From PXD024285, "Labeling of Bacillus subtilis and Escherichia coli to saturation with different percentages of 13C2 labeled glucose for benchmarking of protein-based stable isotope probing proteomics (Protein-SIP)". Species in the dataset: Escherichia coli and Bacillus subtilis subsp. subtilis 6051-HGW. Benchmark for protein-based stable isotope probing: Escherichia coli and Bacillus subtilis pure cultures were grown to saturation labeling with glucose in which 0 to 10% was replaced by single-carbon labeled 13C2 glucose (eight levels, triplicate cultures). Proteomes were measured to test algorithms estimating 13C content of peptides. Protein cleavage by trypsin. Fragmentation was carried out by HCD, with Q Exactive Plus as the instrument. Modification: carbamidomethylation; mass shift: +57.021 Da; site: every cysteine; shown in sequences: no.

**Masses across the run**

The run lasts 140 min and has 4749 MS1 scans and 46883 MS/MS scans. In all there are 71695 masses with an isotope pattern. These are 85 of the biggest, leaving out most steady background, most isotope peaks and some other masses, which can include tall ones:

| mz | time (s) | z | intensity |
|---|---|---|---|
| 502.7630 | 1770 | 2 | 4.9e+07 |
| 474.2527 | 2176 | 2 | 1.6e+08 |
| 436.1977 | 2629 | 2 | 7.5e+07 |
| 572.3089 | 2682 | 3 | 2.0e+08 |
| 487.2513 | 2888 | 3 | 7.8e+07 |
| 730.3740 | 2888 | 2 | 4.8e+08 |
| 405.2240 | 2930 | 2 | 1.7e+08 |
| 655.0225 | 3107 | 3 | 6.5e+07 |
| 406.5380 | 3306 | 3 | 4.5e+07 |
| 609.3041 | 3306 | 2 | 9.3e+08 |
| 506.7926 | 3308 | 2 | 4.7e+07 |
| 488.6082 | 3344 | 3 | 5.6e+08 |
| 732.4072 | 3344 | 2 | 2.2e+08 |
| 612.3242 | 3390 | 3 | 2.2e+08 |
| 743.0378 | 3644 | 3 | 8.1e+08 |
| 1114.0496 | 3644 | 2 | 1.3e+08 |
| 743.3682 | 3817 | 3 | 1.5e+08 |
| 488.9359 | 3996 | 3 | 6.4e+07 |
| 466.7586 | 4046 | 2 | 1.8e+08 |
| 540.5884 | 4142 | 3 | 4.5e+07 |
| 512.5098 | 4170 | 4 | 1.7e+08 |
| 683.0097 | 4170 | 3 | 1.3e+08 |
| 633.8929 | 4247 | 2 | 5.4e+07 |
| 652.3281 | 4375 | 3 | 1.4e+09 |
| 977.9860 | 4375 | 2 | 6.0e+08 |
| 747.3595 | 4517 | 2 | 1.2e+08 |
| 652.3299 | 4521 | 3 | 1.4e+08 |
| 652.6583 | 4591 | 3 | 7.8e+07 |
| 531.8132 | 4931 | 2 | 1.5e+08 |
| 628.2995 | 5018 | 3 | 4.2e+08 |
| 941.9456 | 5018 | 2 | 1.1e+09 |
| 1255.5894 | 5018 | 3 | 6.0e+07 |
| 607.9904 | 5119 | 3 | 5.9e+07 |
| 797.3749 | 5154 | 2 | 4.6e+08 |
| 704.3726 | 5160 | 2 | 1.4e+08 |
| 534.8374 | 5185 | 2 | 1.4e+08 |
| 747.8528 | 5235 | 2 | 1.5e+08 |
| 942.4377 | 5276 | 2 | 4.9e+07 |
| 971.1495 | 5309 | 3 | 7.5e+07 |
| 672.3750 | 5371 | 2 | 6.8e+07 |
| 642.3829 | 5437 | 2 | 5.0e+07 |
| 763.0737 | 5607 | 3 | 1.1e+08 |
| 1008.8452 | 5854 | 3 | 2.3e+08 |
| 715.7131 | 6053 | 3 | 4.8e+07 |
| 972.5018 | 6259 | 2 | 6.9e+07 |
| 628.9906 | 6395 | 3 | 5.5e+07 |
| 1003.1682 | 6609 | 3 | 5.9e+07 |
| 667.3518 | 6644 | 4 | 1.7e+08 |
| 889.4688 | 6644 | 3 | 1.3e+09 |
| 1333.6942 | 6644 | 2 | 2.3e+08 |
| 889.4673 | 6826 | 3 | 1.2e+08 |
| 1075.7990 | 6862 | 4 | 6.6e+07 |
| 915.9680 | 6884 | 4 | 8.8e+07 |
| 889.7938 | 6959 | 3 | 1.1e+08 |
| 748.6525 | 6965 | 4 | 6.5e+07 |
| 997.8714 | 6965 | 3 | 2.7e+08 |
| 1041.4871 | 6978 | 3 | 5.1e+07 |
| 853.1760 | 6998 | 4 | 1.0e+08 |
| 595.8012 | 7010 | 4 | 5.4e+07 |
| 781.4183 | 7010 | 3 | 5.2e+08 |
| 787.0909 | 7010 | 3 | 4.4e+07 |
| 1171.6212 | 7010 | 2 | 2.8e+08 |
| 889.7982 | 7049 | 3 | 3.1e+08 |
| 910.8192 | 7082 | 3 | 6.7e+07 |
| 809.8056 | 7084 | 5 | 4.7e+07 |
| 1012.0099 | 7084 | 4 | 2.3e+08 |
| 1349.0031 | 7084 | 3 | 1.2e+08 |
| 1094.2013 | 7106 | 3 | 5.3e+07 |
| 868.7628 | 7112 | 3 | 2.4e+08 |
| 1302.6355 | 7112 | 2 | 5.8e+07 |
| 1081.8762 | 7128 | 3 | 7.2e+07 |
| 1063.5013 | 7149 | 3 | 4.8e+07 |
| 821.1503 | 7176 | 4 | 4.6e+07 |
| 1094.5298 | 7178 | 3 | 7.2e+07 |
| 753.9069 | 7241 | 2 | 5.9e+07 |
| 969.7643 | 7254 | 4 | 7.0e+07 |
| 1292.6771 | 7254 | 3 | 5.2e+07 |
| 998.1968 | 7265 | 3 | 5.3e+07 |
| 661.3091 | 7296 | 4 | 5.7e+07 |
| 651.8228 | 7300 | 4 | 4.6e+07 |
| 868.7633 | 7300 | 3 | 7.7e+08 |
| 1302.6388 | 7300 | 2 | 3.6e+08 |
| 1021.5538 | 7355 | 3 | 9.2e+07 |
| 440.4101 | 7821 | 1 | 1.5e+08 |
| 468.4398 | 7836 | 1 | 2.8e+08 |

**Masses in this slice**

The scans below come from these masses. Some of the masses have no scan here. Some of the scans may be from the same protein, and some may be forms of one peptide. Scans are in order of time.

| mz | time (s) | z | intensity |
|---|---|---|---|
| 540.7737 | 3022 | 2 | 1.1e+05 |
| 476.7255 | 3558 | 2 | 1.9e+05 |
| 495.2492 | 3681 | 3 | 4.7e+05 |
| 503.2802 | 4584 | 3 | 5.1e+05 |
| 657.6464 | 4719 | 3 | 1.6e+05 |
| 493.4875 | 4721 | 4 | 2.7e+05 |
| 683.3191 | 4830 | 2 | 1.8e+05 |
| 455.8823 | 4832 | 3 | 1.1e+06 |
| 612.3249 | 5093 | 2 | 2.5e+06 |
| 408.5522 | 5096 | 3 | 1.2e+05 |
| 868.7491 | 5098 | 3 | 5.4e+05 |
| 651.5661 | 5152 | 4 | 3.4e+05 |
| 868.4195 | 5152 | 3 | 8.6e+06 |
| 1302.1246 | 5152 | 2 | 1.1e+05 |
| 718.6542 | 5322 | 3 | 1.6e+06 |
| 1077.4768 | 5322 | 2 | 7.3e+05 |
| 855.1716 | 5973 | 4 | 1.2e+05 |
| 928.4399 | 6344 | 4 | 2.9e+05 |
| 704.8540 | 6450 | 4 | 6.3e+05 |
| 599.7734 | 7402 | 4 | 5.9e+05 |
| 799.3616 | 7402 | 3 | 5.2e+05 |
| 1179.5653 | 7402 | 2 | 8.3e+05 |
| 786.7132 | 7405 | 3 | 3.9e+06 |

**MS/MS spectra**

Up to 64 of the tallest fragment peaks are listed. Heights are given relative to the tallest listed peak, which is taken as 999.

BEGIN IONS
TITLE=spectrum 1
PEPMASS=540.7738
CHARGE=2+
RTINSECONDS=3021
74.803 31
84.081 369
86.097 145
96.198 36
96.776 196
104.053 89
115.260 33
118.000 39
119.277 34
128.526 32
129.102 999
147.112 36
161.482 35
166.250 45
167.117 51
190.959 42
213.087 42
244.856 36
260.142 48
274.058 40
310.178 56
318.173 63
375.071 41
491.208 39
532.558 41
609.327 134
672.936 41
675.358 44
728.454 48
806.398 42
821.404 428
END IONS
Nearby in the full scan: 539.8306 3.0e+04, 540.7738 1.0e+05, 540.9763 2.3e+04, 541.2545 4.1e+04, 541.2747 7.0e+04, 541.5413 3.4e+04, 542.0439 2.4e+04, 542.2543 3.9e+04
Sequence: KMPDIGEYK 99%
From: Iron-sulfur cluster assembly protein SufB (sufB, O32162)
Fragment ions:
147.112 → y1
310.178 → y2
609.327 → y5
821.404 → y7
260.142 → b2
129.102 → y1-H2O
84.081 → immonium K-NH3
86.097 → immonium L/I
104.053 → immonium M

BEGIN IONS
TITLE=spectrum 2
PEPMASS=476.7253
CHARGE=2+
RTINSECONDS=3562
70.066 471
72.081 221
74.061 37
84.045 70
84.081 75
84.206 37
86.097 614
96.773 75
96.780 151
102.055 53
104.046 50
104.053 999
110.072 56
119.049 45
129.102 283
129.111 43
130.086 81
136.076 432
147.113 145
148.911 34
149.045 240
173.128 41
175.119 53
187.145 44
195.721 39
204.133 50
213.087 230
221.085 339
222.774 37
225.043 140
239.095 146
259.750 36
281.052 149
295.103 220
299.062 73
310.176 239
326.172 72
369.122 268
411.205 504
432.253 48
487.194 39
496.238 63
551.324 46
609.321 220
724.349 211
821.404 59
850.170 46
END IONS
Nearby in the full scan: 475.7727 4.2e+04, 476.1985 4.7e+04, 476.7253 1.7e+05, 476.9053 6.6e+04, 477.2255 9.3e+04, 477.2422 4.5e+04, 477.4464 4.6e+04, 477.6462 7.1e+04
Against scan 1, this peptide measures about 128.10 Da lighter. The peaks in common include scan 1's y1, y2, y5 and y7.
Sequence: MPDIGEYK 99%
From: Iron-sulfur cluster assembly protein SufB (sufB, O32162)
Fragment ions:
147.113 → y1
310.176 → y2
496.238 → y4
609.321 → y5
724.349 → y6
821.404 → y7
411.205 → y7++
129.102 → y1-H2O
130.086 → y1-NH3
213.087 → internal PD
326.172 → internal PDI
70.066 → immonium P
84.045 → immonium E-H2O
84.081 → immonium K-NH3
86.097 → immonium L/I
102.055 → immonium E
104.053 → immonium M
136.076 → immonium Y

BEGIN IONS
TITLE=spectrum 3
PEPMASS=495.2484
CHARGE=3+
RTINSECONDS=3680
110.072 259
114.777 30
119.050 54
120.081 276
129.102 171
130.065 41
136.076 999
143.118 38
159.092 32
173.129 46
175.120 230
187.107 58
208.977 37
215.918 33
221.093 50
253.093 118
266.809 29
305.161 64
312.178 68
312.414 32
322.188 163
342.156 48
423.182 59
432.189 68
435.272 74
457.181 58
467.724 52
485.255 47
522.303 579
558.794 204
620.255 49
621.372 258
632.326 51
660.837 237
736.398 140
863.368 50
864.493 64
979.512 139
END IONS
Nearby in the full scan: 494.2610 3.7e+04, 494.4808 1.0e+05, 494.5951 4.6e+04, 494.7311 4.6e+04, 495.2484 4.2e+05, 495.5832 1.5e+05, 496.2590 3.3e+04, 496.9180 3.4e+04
Sequence: YGFHDKDVSIFR 99%
From: Iron-sulfur cluster assembly protein SufB (sufB, O32162)
Fragment ions:
175.120 → y1
322.188 → y2
435.272 → y3
522.303 → y4
621.372 → y5
736.398 → y6
864.493 → y7
979.512 → y8
558.794 → y9++
632.326 → y10++
660.837 → y11++
221.093 → b2
863.368 → b7
432.189 → b7++
305.161 → y2-NH3
423.182 → b7-H2O++
187.107 → internal VS
253.093 → internal HD
342.156 → internal GFH
457.181 → internal GFHD
110.072 → immonium H
120.081 → immonium F
136.076 → immonium Y

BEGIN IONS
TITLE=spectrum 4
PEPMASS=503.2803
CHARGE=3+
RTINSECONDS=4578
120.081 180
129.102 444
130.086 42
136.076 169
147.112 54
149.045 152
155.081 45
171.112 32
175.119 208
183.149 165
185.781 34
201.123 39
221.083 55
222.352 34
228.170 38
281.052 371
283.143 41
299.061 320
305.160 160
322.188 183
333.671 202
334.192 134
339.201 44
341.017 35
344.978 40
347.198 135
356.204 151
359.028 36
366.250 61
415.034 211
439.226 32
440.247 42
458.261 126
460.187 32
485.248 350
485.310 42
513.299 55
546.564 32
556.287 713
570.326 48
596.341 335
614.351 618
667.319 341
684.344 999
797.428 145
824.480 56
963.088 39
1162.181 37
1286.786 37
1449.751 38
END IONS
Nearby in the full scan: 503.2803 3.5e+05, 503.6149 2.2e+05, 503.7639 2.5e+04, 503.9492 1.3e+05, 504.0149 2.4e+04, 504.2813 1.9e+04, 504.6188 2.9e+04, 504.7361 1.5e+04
Sequence: GVKVETPLQAYFR 99%
From: Iron-sulfur cluster assembly protein SufB (sufB, O32162)
Fragment ions:
175.119 → y1
322.188 → y2
485.248 → y3
556.287 → y4
684.344 → y5
797.428 → y6
513.299 → b5
614.351 → b6
356.204 → b7++
824.480 → b8
305.160 → y2-NH3
667.319 → y5-NH3
439.226 → y7-NH3++
366.250 → b4-H2O
596.341 → b6-H2O
347.198 → b7-H2O++
129.102 → a2
485.310 → a5
228.170 → internal VK
339.201 → internal PLQ
440.247 → internal TPLQ
458.261 → internal KVET
120.081 → immonium F
136.076 → immonium Y

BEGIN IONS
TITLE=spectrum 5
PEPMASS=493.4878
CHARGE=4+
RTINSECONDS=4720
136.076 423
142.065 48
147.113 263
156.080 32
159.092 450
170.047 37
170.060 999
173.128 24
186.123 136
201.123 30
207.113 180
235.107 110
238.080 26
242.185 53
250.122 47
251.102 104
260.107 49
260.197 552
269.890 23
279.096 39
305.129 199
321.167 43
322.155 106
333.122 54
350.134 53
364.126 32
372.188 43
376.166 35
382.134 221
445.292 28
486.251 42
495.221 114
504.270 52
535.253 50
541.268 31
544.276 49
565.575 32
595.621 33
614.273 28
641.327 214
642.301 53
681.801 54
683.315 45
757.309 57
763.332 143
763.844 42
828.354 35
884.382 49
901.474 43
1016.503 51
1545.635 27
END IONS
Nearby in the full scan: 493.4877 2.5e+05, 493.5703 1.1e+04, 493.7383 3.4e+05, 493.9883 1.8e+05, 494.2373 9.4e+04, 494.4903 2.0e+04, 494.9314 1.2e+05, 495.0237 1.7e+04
Sequence: WYAGKDYADFLHEDLK 99%
From: Small ribosomal subunit protein uS3 (rpsC, P21465)
Fragment ions:
147.113 → y1
260.197 → y2
504.270 → y4
641.327 → y5
321.167 → y5++
901.474 → y7
1016.503 → y8
544.276 → y9++
683.315 → y11++
541.268 → y14+++
595.621 → y15+++
884.382 → b7
242.185 → y2-H2O
486.251 → y4-H2O
322.155 → a2
186.123 → internal GK
207.113 → internal YA-CO
235.107 → internal YA
251.102 → internal DY-CO
279.096 → internal DY
350.134 → internal DYA
364.126 → internal HED-H2O
372.188 → internal AGKD
382.134 → internal HED
495.221 → internal LHED
136.076 → immonium Y
159.092 → immonium W

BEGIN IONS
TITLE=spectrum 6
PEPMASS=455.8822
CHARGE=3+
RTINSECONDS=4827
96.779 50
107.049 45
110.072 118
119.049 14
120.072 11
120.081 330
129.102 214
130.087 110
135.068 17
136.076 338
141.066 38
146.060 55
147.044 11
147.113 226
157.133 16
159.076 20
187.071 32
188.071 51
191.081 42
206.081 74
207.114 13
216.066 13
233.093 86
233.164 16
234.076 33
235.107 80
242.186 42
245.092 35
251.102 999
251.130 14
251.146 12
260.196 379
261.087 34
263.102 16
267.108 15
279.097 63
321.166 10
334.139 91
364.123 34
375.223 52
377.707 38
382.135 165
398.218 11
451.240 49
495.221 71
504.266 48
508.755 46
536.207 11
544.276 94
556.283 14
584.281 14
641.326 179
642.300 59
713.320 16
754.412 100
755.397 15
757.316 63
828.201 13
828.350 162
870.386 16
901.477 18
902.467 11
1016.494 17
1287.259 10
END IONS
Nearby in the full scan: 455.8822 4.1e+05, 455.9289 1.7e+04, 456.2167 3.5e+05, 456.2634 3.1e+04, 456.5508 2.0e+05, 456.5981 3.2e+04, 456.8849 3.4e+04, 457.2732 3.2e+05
Against scan 5, this peptide measures about 605.30 Da lighter. Shared peaks include scan 5's y1, y2, y4, y5, y5++, y7 and y9++.
Sequence: DYADFLHEDLK 99%
From: Small ribosomal subunit protein uS3 (rpsC, P21465)
Fragment ions:
147.113 → y1
260.196 → y2
375.223 → y3
504.266 → y4
641.326 → y5
321.166 → y5++
754.412 → y6
377.707 → y6++
901.477 → y7
451.240 → y7++
508.755 → y8++
544.276 → y9++
279.097 → b2
129.102 → y1-H2O
130.087 → y1-NH3
242.186 → y2-H2O
261.087 → b2-H2O
251.102 → a2
159.076 → internal AD-CO
187.071 → internal AD
207.114 → internal YA-CO
235.107 → internal YA
263.102 → internal DF
267.108 → internal HE
334.139 → internal ADF
364.123 → internal HED-H2O
382.135 → internal HED
398.218 → internal FLH
495.221 → internal LHED
110.072 → immonium H
120.081 → immonium F
136.076 → immonium Y

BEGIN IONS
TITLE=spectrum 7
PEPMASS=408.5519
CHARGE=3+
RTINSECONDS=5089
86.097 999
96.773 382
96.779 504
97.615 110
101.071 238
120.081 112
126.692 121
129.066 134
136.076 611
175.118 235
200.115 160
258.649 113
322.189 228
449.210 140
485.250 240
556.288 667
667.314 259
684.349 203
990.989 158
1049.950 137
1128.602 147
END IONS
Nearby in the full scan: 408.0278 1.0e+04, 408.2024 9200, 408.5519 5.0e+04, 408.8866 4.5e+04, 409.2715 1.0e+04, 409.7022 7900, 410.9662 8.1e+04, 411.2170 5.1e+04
Compared with scan 4, this peptide measures about 284.19 Da lighter. Shared peaks include scan 4's y1, y2, y3, y4 and y5.
Sequence: VETPLQAYFR 99%
From: Iron-sulfur cluster assembly protein SufB (sufB, O32162)
Fragment ions:
175.118 → y1
322.189 → y2
485.250 → y3
556.288 → y4
684.349 → y5
667.314 → y5-NH3
86.097 → immonium L/I
101.071 → immonium Q
120.081 → immonium F
136.076 → immonium Y

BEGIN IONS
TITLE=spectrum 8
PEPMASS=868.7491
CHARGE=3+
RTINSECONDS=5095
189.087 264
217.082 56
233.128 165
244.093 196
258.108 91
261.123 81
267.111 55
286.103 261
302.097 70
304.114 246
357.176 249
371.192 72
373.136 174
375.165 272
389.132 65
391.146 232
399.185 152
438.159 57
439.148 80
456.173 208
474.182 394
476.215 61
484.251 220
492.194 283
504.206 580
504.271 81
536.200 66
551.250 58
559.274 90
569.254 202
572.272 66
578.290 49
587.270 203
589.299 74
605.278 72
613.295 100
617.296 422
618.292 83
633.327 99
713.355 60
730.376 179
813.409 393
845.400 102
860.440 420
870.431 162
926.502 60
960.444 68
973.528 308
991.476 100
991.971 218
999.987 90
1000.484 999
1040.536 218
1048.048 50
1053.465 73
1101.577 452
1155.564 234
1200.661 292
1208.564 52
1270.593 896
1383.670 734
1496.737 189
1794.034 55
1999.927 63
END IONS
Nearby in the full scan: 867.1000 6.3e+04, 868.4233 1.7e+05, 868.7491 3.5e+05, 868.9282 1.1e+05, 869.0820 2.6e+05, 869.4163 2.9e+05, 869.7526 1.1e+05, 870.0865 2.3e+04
Sequence: STSDTIPYNEILN(deam)DNISLEHEAK 98%
From: Iron-sulfur cluster assembly protein SufB (sufB, O32162)
Fragment ions:
484.251 → y4
613.295 → y5
813.409 → y7
926.502 → y8
1040.536 → y9
1155.564 → y10
578.290 → y10++
1270.593 → y11
1383.670 → y12
870.431 → y15++
1000.484 → y17++
189.087 → b2
391.146 → b4
492.194 → b5
605.278 → b6
991.476 → y17-H2O++
991.971 → y17-NH3++
258.108 → b3-H2O
373.136 → b4-H2O
474.182 → b5-H2O
587.270 → b6-H2O
217.082 → internal DT
233.128 → internal PY-CO
244.093 → internal NE
261.123 → internal PY
267.111 → internal EH
286.103 → internal TSD-H2O
304.114 → internal TSD
357.176 → internal NEI
375.165 → internal PYN
504.206 → internal PYNE
617.296 → internal PYNEI
730.376 → internal PYNEIL

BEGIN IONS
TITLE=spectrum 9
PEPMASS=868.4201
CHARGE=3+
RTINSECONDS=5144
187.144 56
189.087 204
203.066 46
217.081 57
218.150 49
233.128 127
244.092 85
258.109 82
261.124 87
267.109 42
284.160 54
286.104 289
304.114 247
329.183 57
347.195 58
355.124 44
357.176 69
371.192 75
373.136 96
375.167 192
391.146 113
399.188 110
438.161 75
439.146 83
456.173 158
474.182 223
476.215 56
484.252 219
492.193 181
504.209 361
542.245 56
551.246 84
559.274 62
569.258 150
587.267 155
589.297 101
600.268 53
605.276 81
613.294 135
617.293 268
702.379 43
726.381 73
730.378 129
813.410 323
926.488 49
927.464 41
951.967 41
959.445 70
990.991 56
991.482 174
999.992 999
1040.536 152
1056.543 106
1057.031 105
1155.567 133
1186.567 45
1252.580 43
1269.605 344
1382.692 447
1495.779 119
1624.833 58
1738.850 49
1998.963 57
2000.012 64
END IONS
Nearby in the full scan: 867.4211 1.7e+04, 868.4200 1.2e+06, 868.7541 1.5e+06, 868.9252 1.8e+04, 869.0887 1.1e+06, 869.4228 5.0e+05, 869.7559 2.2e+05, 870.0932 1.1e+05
Against scan 8, the neutral mass is about 0.99 Da lighter. Shared peaks include scan 8's b5, b6, y4, y5, y7, y8, y9 and y10. Moved by the same mass, divided by the ion's charge: scan 8's y11 to 1269.605, y12 to 1382.692, y17++ to 999.992.
Sequence: STSDTIPYNEILNDNISLEHEAK 99%
From: Iron-sulfur cluster assembly protein SufB (sufB, O32162)
Fragment ions:
218.150 → y2
347.195 → y3
484.252 → y4
613.294 → y5
726.381 → y6
813.410 → y7
926.488 → y8
1040.536 → y9
1155.567 → y10
1269.605 → y11
1382.692 → y12
1495.779 → y13
1738.850 → y15
1998.963 → y17
999.992 → y17++
1056.543 → y18++
189.087 → b2
391.146 → b4
492.193 → b5
605.276 → b6
329.183 → y3-H2O
1252.580 → y11-NH3
990.991 → y17-H2O++
991.482 → y17-NH3++
258.109 → b3-H2O
373.136 → b4-H2O
474.182 → b5-H2O
587.267 → b6-H2O
203.066 → internal SD
217.081 → internal DT
233.128 → internal PY-CO
244.092 → internal NE
261.124 → internal PY
267.109 → internal EH
286.104 → internal TSD-H2O
304.114 → internal TSD
357.176 → internal NEI
375.167 → internal PYN
504.209 → internal PYNE
617.293 → internal PYNEI
730.378 → internal PYNEIL

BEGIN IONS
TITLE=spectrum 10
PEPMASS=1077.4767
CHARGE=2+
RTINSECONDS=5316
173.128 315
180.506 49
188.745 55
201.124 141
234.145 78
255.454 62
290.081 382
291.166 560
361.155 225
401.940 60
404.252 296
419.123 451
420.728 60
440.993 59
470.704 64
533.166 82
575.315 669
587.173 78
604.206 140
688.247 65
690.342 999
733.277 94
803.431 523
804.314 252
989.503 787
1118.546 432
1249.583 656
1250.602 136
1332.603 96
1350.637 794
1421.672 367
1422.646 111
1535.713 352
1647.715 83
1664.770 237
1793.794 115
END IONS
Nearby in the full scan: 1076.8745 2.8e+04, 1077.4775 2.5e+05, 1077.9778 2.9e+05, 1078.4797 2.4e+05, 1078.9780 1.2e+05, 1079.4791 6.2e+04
Sequence: TVCEENATMEWIDGNIGSK 99%
From: Iron-sulfur cluster assembly protein SufB (sufB, O32162)
Fragment ions:
234.145 → y2
291.166 → y3
404.252 → y4
575.315 → y6
690.342 → y7
803.431 → y8
989.503 → y9
1118.546 → y10
1249.583 → y11
1350.637 → y12
1421.672 → y13
1535.713 → y14
1664.770 → y15
1793.794 → y16
201.124 → b2
361.155 → b3
733.277 → b6
804.314 → b7
1332.603 → y12-H2O
1647.715 → y15-NH3
173.128 → a2
290.081 → internal CE
419.123 → internal CEE
533.166 → internal CEEN

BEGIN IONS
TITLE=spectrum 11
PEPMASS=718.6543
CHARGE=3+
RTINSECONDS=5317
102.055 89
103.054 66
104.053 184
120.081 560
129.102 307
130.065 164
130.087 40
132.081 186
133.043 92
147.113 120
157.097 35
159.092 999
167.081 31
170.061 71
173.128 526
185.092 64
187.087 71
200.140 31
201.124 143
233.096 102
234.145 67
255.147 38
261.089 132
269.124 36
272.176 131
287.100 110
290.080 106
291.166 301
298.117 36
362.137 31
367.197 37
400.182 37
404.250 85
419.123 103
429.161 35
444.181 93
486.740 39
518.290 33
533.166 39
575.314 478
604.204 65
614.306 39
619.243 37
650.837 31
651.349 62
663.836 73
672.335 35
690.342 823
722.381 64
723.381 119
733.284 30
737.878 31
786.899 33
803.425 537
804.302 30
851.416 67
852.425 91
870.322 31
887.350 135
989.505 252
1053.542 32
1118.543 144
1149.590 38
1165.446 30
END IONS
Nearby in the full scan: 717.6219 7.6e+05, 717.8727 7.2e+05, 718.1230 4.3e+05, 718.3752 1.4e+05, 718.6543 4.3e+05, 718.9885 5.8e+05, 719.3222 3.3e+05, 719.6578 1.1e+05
The same neutral mass as scan 10, at another charge and at about the same time. Recurring here: scan 10's y2, y3, y4, y6, y7, y8, y9 and y10.
Sequence: TVCEENATMEWIDGNIGSK 99%
From: Iron-sulfur cluster assembly protein SufB (sufB, O32162)
Fragment ions:
147.113 → y1
234.145 → y2
291.166 → y3
404.250 → y4
518.290 → y5
575.314 → y6
690.342 → y7
803.425 → y8
989.505 → y9
1118.543 → y10
201.124 → b2
619.243 → b5
733.284 → b6
1165.446 → b10
129.102 → y1-H2O
130.087 → y1-NH3
672.335 → y7-H2O
486.740 → y9-NH3++
887.350 → b8-H2O
173.128 → a2
233.096 → internal TM
261.089 → internal ME
287.100 → internal DGN
290.080 → internal CE
362.137 → internal TME
400.182 → internal IDGN
419.123 → internal CEE
533.166 → internal CEEN
102.055 → immonium E
104.053 → immonium M
133.043 → immonium C(cam)
159.092 → immonium W

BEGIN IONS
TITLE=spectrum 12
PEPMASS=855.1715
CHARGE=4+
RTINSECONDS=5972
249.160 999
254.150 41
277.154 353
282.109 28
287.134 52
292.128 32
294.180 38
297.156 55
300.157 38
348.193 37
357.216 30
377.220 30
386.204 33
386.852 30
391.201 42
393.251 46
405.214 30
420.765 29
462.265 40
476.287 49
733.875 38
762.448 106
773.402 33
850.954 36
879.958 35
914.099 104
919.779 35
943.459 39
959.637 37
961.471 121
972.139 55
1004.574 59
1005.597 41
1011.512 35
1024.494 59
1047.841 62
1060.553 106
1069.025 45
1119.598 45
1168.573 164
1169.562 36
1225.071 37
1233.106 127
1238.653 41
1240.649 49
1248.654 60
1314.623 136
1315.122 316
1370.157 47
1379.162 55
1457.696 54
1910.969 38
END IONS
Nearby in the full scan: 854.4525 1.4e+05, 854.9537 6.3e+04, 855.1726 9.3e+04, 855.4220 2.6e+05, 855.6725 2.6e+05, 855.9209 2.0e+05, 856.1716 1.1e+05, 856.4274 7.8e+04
Sequence: YLAGVSAQYESEVVYHNMKEDLEAQGIVFK 99%
From: Iron-sulfur cluster assembly protein SufB (sufB, O32162)
Fragment ions:
294.180 → y2
393.251 → y3
762.448 → y7
1004.574 → y9
1119.598 → y10
1248.654 → y11
879.958 → y15++
961.471 → y16++
1060.553 → y18++
1168.573 → y20++
1233.106 → y21++
1314.623 → y22++
1457.696 → y25++
972.139 → y25+++
1047.841 → y28+++
277.154 → b2
348.193 → b3
405.214 → b4
1169.562 → b11
1370.157 → y23-NH3++
249.160 → a2
377.220 → a4
287.134 → internal SAQ
292.128 → internal QY
386.204 → internal VSAQ
1315.122 → y22++ M+1

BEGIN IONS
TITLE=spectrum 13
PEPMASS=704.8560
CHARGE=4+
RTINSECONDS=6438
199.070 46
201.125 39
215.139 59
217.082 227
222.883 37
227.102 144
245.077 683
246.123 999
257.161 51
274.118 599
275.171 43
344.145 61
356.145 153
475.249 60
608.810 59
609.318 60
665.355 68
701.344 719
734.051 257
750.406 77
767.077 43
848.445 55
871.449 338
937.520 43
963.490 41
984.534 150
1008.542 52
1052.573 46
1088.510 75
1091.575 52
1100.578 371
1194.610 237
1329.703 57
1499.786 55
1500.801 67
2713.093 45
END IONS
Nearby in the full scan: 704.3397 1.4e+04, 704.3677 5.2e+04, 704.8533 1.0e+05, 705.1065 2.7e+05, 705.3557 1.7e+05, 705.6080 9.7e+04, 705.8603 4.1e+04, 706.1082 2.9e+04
Sequence: SWDEVPEEIKQTFDKLGIPEAEQK 90%
From: Iron-sulfur cluster assembly protein SufB (sufB, O32162)
Fragment ions:
275.171 → y2
475.249 → y4
701.344 → y6
871.449 → y8
984.534 → y9
1100.578 → y19++
734.051 → y19+++
767.077 → y20+++
274.118 → b2
257.161 → y2-H2O
1091.575 → y19-H2O++
246.123 → a2
217.082 → internal DE-CO
227.102 → internal PE
245.077 → internal DE
344.145 → internal DEV
356.145 → internal PEE

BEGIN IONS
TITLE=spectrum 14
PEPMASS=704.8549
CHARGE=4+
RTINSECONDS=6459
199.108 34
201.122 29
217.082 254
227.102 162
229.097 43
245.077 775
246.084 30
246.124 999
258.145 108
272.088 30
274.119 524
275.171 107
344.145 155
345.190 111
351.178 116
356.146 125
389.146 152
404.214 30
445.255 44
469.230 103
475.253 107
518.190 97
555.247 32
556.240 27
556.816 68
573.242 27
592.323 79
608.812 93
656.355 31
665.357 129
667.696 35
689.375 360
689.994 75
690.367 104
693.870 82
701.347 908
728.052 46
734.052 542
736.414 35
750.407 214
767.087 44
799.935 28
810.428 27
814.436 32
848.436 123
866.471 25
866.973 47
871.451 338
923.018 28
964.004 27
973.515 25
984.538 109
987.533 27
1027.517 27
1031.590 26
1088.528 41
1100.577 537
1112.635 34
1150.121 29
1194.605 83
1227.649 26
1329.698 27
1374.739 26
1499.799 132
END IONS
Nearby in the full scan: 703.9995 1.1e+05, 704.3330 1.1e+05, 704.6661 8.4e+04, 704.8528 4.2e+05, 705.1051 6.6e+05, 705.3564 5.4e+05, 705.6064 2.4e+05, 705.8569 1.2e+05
The same precursor as scan 13 and at about the same time. The peaks in common include scan 13's y2, y4, y6, y8, y9, y19++, y19+++ and y20+++.
Sequence: SWDEVPEEIKQTFDKLGIPEAEQK 99%
From: Iron-sulfur cluster assembly protein SufB (sufB, O32162)
Fragment ions:
275.171 → y2
404.214 → y3
475.253 → y4
701.347 → y6
351.178 → y6++
814.436 → y7
871.451 → y8
984.538 → y9
1112.635 → y10
556.816 → y10++
1227.649 → y11
1374.739 → y12
866.471 → y15++
923.018 → y16++
987.533 → y17++
1100.577 → y19++
734.052 → y19+++
1150.121 → y20++
767.087 → y20+++
848.436 → y22+++
274.119 → b2
389.146 → b3
518.190 → b4
258.145 → y2-NH3
246.124 → a2
199.108 → internal PE-CO
217.082 → internal DE-CO
227.102 → internal PE
245.077 → internal DE
344.145 → internal DEV
356.146 → internal PEE
469.230 → internal PEEI
866.973 → y15++ M+1

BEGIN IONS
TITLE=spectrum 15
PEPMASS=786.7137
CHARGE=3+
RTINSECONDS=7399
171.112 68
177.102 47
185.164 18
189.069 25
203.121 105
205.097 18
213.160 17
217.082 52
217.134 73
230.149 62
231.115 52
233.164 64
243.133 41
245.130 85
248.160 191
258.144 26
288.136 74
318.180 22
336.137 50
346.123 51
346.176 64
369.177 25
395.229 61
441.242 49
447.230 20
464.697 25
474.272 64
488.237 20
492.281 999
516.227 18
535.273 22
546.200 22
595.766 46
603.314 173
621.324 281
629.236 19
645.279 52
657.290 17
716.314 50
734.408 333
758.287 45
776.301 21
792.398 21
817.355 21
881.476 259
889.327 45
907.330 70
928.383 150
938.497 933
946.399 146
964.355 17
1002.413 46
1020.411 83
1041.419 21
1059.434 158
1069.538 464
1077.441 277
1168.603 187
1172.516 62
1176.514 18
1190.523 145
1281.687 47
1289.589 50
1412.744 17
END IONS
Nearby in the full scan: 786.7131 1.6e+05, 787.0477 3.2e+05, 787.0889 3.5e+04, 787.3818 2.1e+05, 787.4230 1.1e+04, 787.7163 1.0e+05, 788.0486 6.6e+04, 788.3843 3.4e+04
Sequence: GISEEEATEMIVMGFIEPFTK 99%
From: Iron-sulfur cluster assembly protein SufB (sufB, O32162)
Fragment ions:
248.160 → y2
395.229 → y3
492.281 → y4
621.324 → y5
734.408 → y6
881.476 → y7
441.242 → y7++
938.497 → y8
1069.538 → y9
535.273 → y9++
1168.603 → y10
1281.687 → y11
171.112 → b2
258.144 → b3
516.227 → b5
645.279 → b6
716.314 → b7
817.355 → b8
946.399 → b9
1077.441 → b10
1190.523 → b11
1289.589 → b12
474.272 → y4-H2O
603.314 → y5-H2O
369.177 → b4-H2O
928.383 → b9-H2O
1059.434 → b10-H2O
1172.516 → b11-H2O
230.149 → a3
488.237 → a5
177.102 → internal GF-CO
185.164 → internal IV-CO
189.069 → internal MG
203.121 → internal VM-CO
205.097 → internal GF
213.160 → internal IV
217.082 → internal SE
231.115 → internal VM
243.133 → internal IE
245.130 → internal MI
288.136 → internal VMG
318.180 → internal GFI
336.137 → internal MGF
346.123 → internal SEE
346.176 → internal PFT

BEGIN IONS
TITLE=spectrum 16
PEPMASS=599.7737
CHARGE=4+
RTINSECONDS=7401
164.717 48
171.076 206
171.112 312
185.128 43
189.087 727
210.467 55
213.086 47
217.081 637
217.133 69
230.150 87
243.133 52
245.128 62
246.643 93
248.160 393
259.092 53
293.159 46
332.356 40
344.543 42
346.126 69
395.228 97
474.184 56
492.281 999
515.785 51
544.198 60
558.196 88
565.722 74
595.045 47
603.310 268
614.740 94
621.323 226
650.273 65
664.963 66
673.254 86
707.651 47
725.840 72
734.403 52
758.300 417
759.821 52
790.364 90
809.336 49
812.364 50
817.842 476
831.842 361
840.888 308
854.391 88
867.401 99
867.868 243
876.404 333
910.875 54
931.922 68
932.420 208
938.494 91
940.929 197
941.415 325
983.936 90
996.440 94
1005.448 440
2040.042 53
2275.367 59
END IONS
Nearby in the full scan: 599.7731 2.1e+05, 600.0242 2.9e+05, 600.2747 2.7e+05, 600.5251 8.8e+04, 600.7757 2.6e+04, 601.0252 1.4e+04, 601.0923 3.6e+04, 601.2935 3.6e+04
Against scan 15, this peptide measures about 37.95 Da heavier. Shared peaks include that scan's b2, y2, y3, y4, y5, y6 and y8.
Sequence: GISEEEATEMIVMGFIEPFTK with a calcium ion in place of two protons (+37.947 Da); the site is not settled 90%
From: Iron-sulfur cluster assembly protein SufB (sufB, O32162)
Fragment ions:
248.160 → y2
395.228 → y3
492.281 → y4
246.643 → y4++
621.323 → y5
734.403 → y6
938.494 → y8
790.364 → y13++
840.888 → y14++
876.404 → y15++
940.929 → y16++
1005.448 → y17++
171.112 → b2
603.310 → y5-H2O
867.401 → y15-H2O++
931.922 → y16-H2O++
932.420 → y16-NH3++
996.440 → y17-H2O++
230.150 → a3
189.087 → internal SE-CO
217.081 → internal SE
217.133 → internal PF-CO
243.133 → internal IE
245.128 → internal PF
259.092 → internal EE
346.126 → internal SEE

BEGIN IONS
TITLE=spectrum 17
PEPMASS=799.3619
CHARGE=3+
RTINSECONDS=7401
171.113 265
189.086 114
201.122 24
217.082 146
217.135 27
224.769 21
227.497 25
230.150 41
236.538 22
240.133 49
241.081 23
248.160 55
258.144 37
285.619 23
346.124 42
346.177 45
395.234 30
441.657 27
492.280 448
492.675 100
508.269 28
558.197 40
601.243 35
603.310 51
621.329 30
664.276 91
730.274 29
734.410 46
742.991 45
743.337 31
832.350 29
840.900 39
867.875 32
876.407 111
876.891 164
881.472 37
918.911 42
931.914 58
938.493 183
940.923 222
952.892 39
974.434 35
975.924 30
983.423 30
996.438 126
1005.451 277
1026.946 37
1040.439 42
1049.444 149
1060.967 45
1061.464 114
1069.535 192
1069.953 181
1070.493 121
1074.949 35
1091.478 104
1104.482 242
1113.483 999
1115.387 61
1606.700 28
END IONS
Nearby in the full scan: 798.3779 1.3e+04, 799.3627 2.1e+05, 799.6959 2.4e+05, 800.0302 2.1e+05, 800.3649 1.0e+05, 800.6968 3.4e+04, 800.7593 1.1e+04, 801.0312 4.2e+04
Same neutral mass as scan 16, in a different charge state and at about the same time. The peaks in common include scan 16's y4, y5, y6, y8, y14++, y15++, y16++ and y17++.
Sequence: GISEEEATEMIVMGFIEPFTK with a calcium ion in place of two protons (+37.947 Da); the site is not settled 90%
From: Iron-sulfur cluster assembly protein SufB (sufB, O32162)
Fragment ions:
248.160 → y2
395.234 → y3
492.280 → y4
621.329 → y5
734.410 → y6
881.472 → y7
938.493 → y8
1069.535 → y9
840.900 → y14++
876.407 → y15++
940.923 → y16++
1005.451 → y17++
1069.953 → y18++
1113.483 → y19++
171.113 → b2
258.144 → b3
1115.387 → b10
603.310 → y5-H2O
931.914 → y16-H2O++
996.438 → y17-H2O++
1060.967 → y18-H2O++
1061.464 → y18-NH3++
1104.482 → y19-H2O++
240.133 → b3-H2O
230.150 → a3
189.086 → internal SE-CO
201.122 → internal IS
217.082 → internal SE
346.124 → internal SEE
346.177 → internal PFT

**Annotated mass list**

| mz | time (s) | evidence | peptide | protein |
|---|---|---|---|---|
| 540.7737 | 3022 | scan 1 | KMPDIGEYK | sufB |
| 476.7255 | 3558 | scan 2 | MPDIGEYK | sufB |
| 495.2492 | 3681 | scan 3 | YGFHDKDVSIFR | sufB |
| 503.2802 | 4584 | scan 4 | GVKVETPLQAYFR | sufB |
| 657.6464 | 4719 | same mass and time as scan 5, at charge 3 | WYAGKDYADFLHEDLK | rpsC |
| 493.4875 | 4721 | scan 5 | WYAGKDYADFLHEDLK | rpsC |
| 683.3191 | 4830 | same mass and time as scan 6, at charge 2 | DYADFLHEDLK | rpsC |
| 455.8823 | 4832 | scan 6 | DYADFLHEDLK | rpsC |
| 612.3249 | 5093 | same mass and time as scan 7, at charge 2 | VETPLQAYFR | sufB |
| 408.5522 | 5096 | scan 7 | VETPLQAYFR | sufB |
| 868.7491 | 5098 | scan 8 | STSDTIPYNEILN(deam)DNISLEHEAK | sufB |
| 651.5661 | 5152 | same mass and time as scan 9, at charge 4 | STSDTIPYNEILNDNISLEHEAK | sufB |
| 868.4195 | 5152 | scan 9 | STSDTIPYNEILNDNISLEHEAK | sufB |
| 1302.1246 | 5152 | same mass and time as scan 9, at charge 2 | STSDTIPYNEILNDNISLEHEAK | sufB |
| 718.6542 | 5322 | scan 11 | TVCEENATMEWIDGNIGSK | sufB |
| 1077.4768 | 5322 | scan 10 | TVCEENATMEWIDGNIGSK | sufB |
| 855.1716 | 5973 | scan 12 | YLAGVSAQYESEVVYHNMKEDLEAQGIVFK | sufB |
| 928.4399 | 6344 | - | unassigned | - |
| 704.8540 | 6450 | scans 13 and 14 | SWDEVPEEIKQTFDKLGIPEAEQK | sufB |
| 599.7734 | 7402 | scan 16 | GISEEEATEMIVMGFIEPFTK with a calcium ion in place of two protons (+37.947 Da) (unlocalised) | sufB |
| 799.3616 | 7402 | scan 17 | GISEEEATEMIVMGFIEPFTK, carrying a calcium ion in place of two protons (+37.947 Da) at an undetermined site | sufB |
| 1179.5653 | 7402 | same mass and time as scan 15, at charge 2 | GISEEEATEMIVMGFIEPFTK | sufB |
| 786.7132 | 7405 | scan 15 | GISEEEATEMIVMGFIEPFTK | sufB |

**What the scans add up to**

- Scans 1, 2, 3, 4, 7, 8, 9, 10, 11, 12, 13, 14, 15, 16 and 17: 10 peptides of Iron-sulfur cluster assembly protein SufB (sufB, O32162). These scans cover residues 4-24, 91-144, 191-203, 276-294, 384-406 and 422-442 of its 465 residues.
- Scans 5 and 6: 2 peptides of Small ribosomal subunit protein uS3 (rpsC, P21465). These scans cover residues 22-37 of its 218 residues.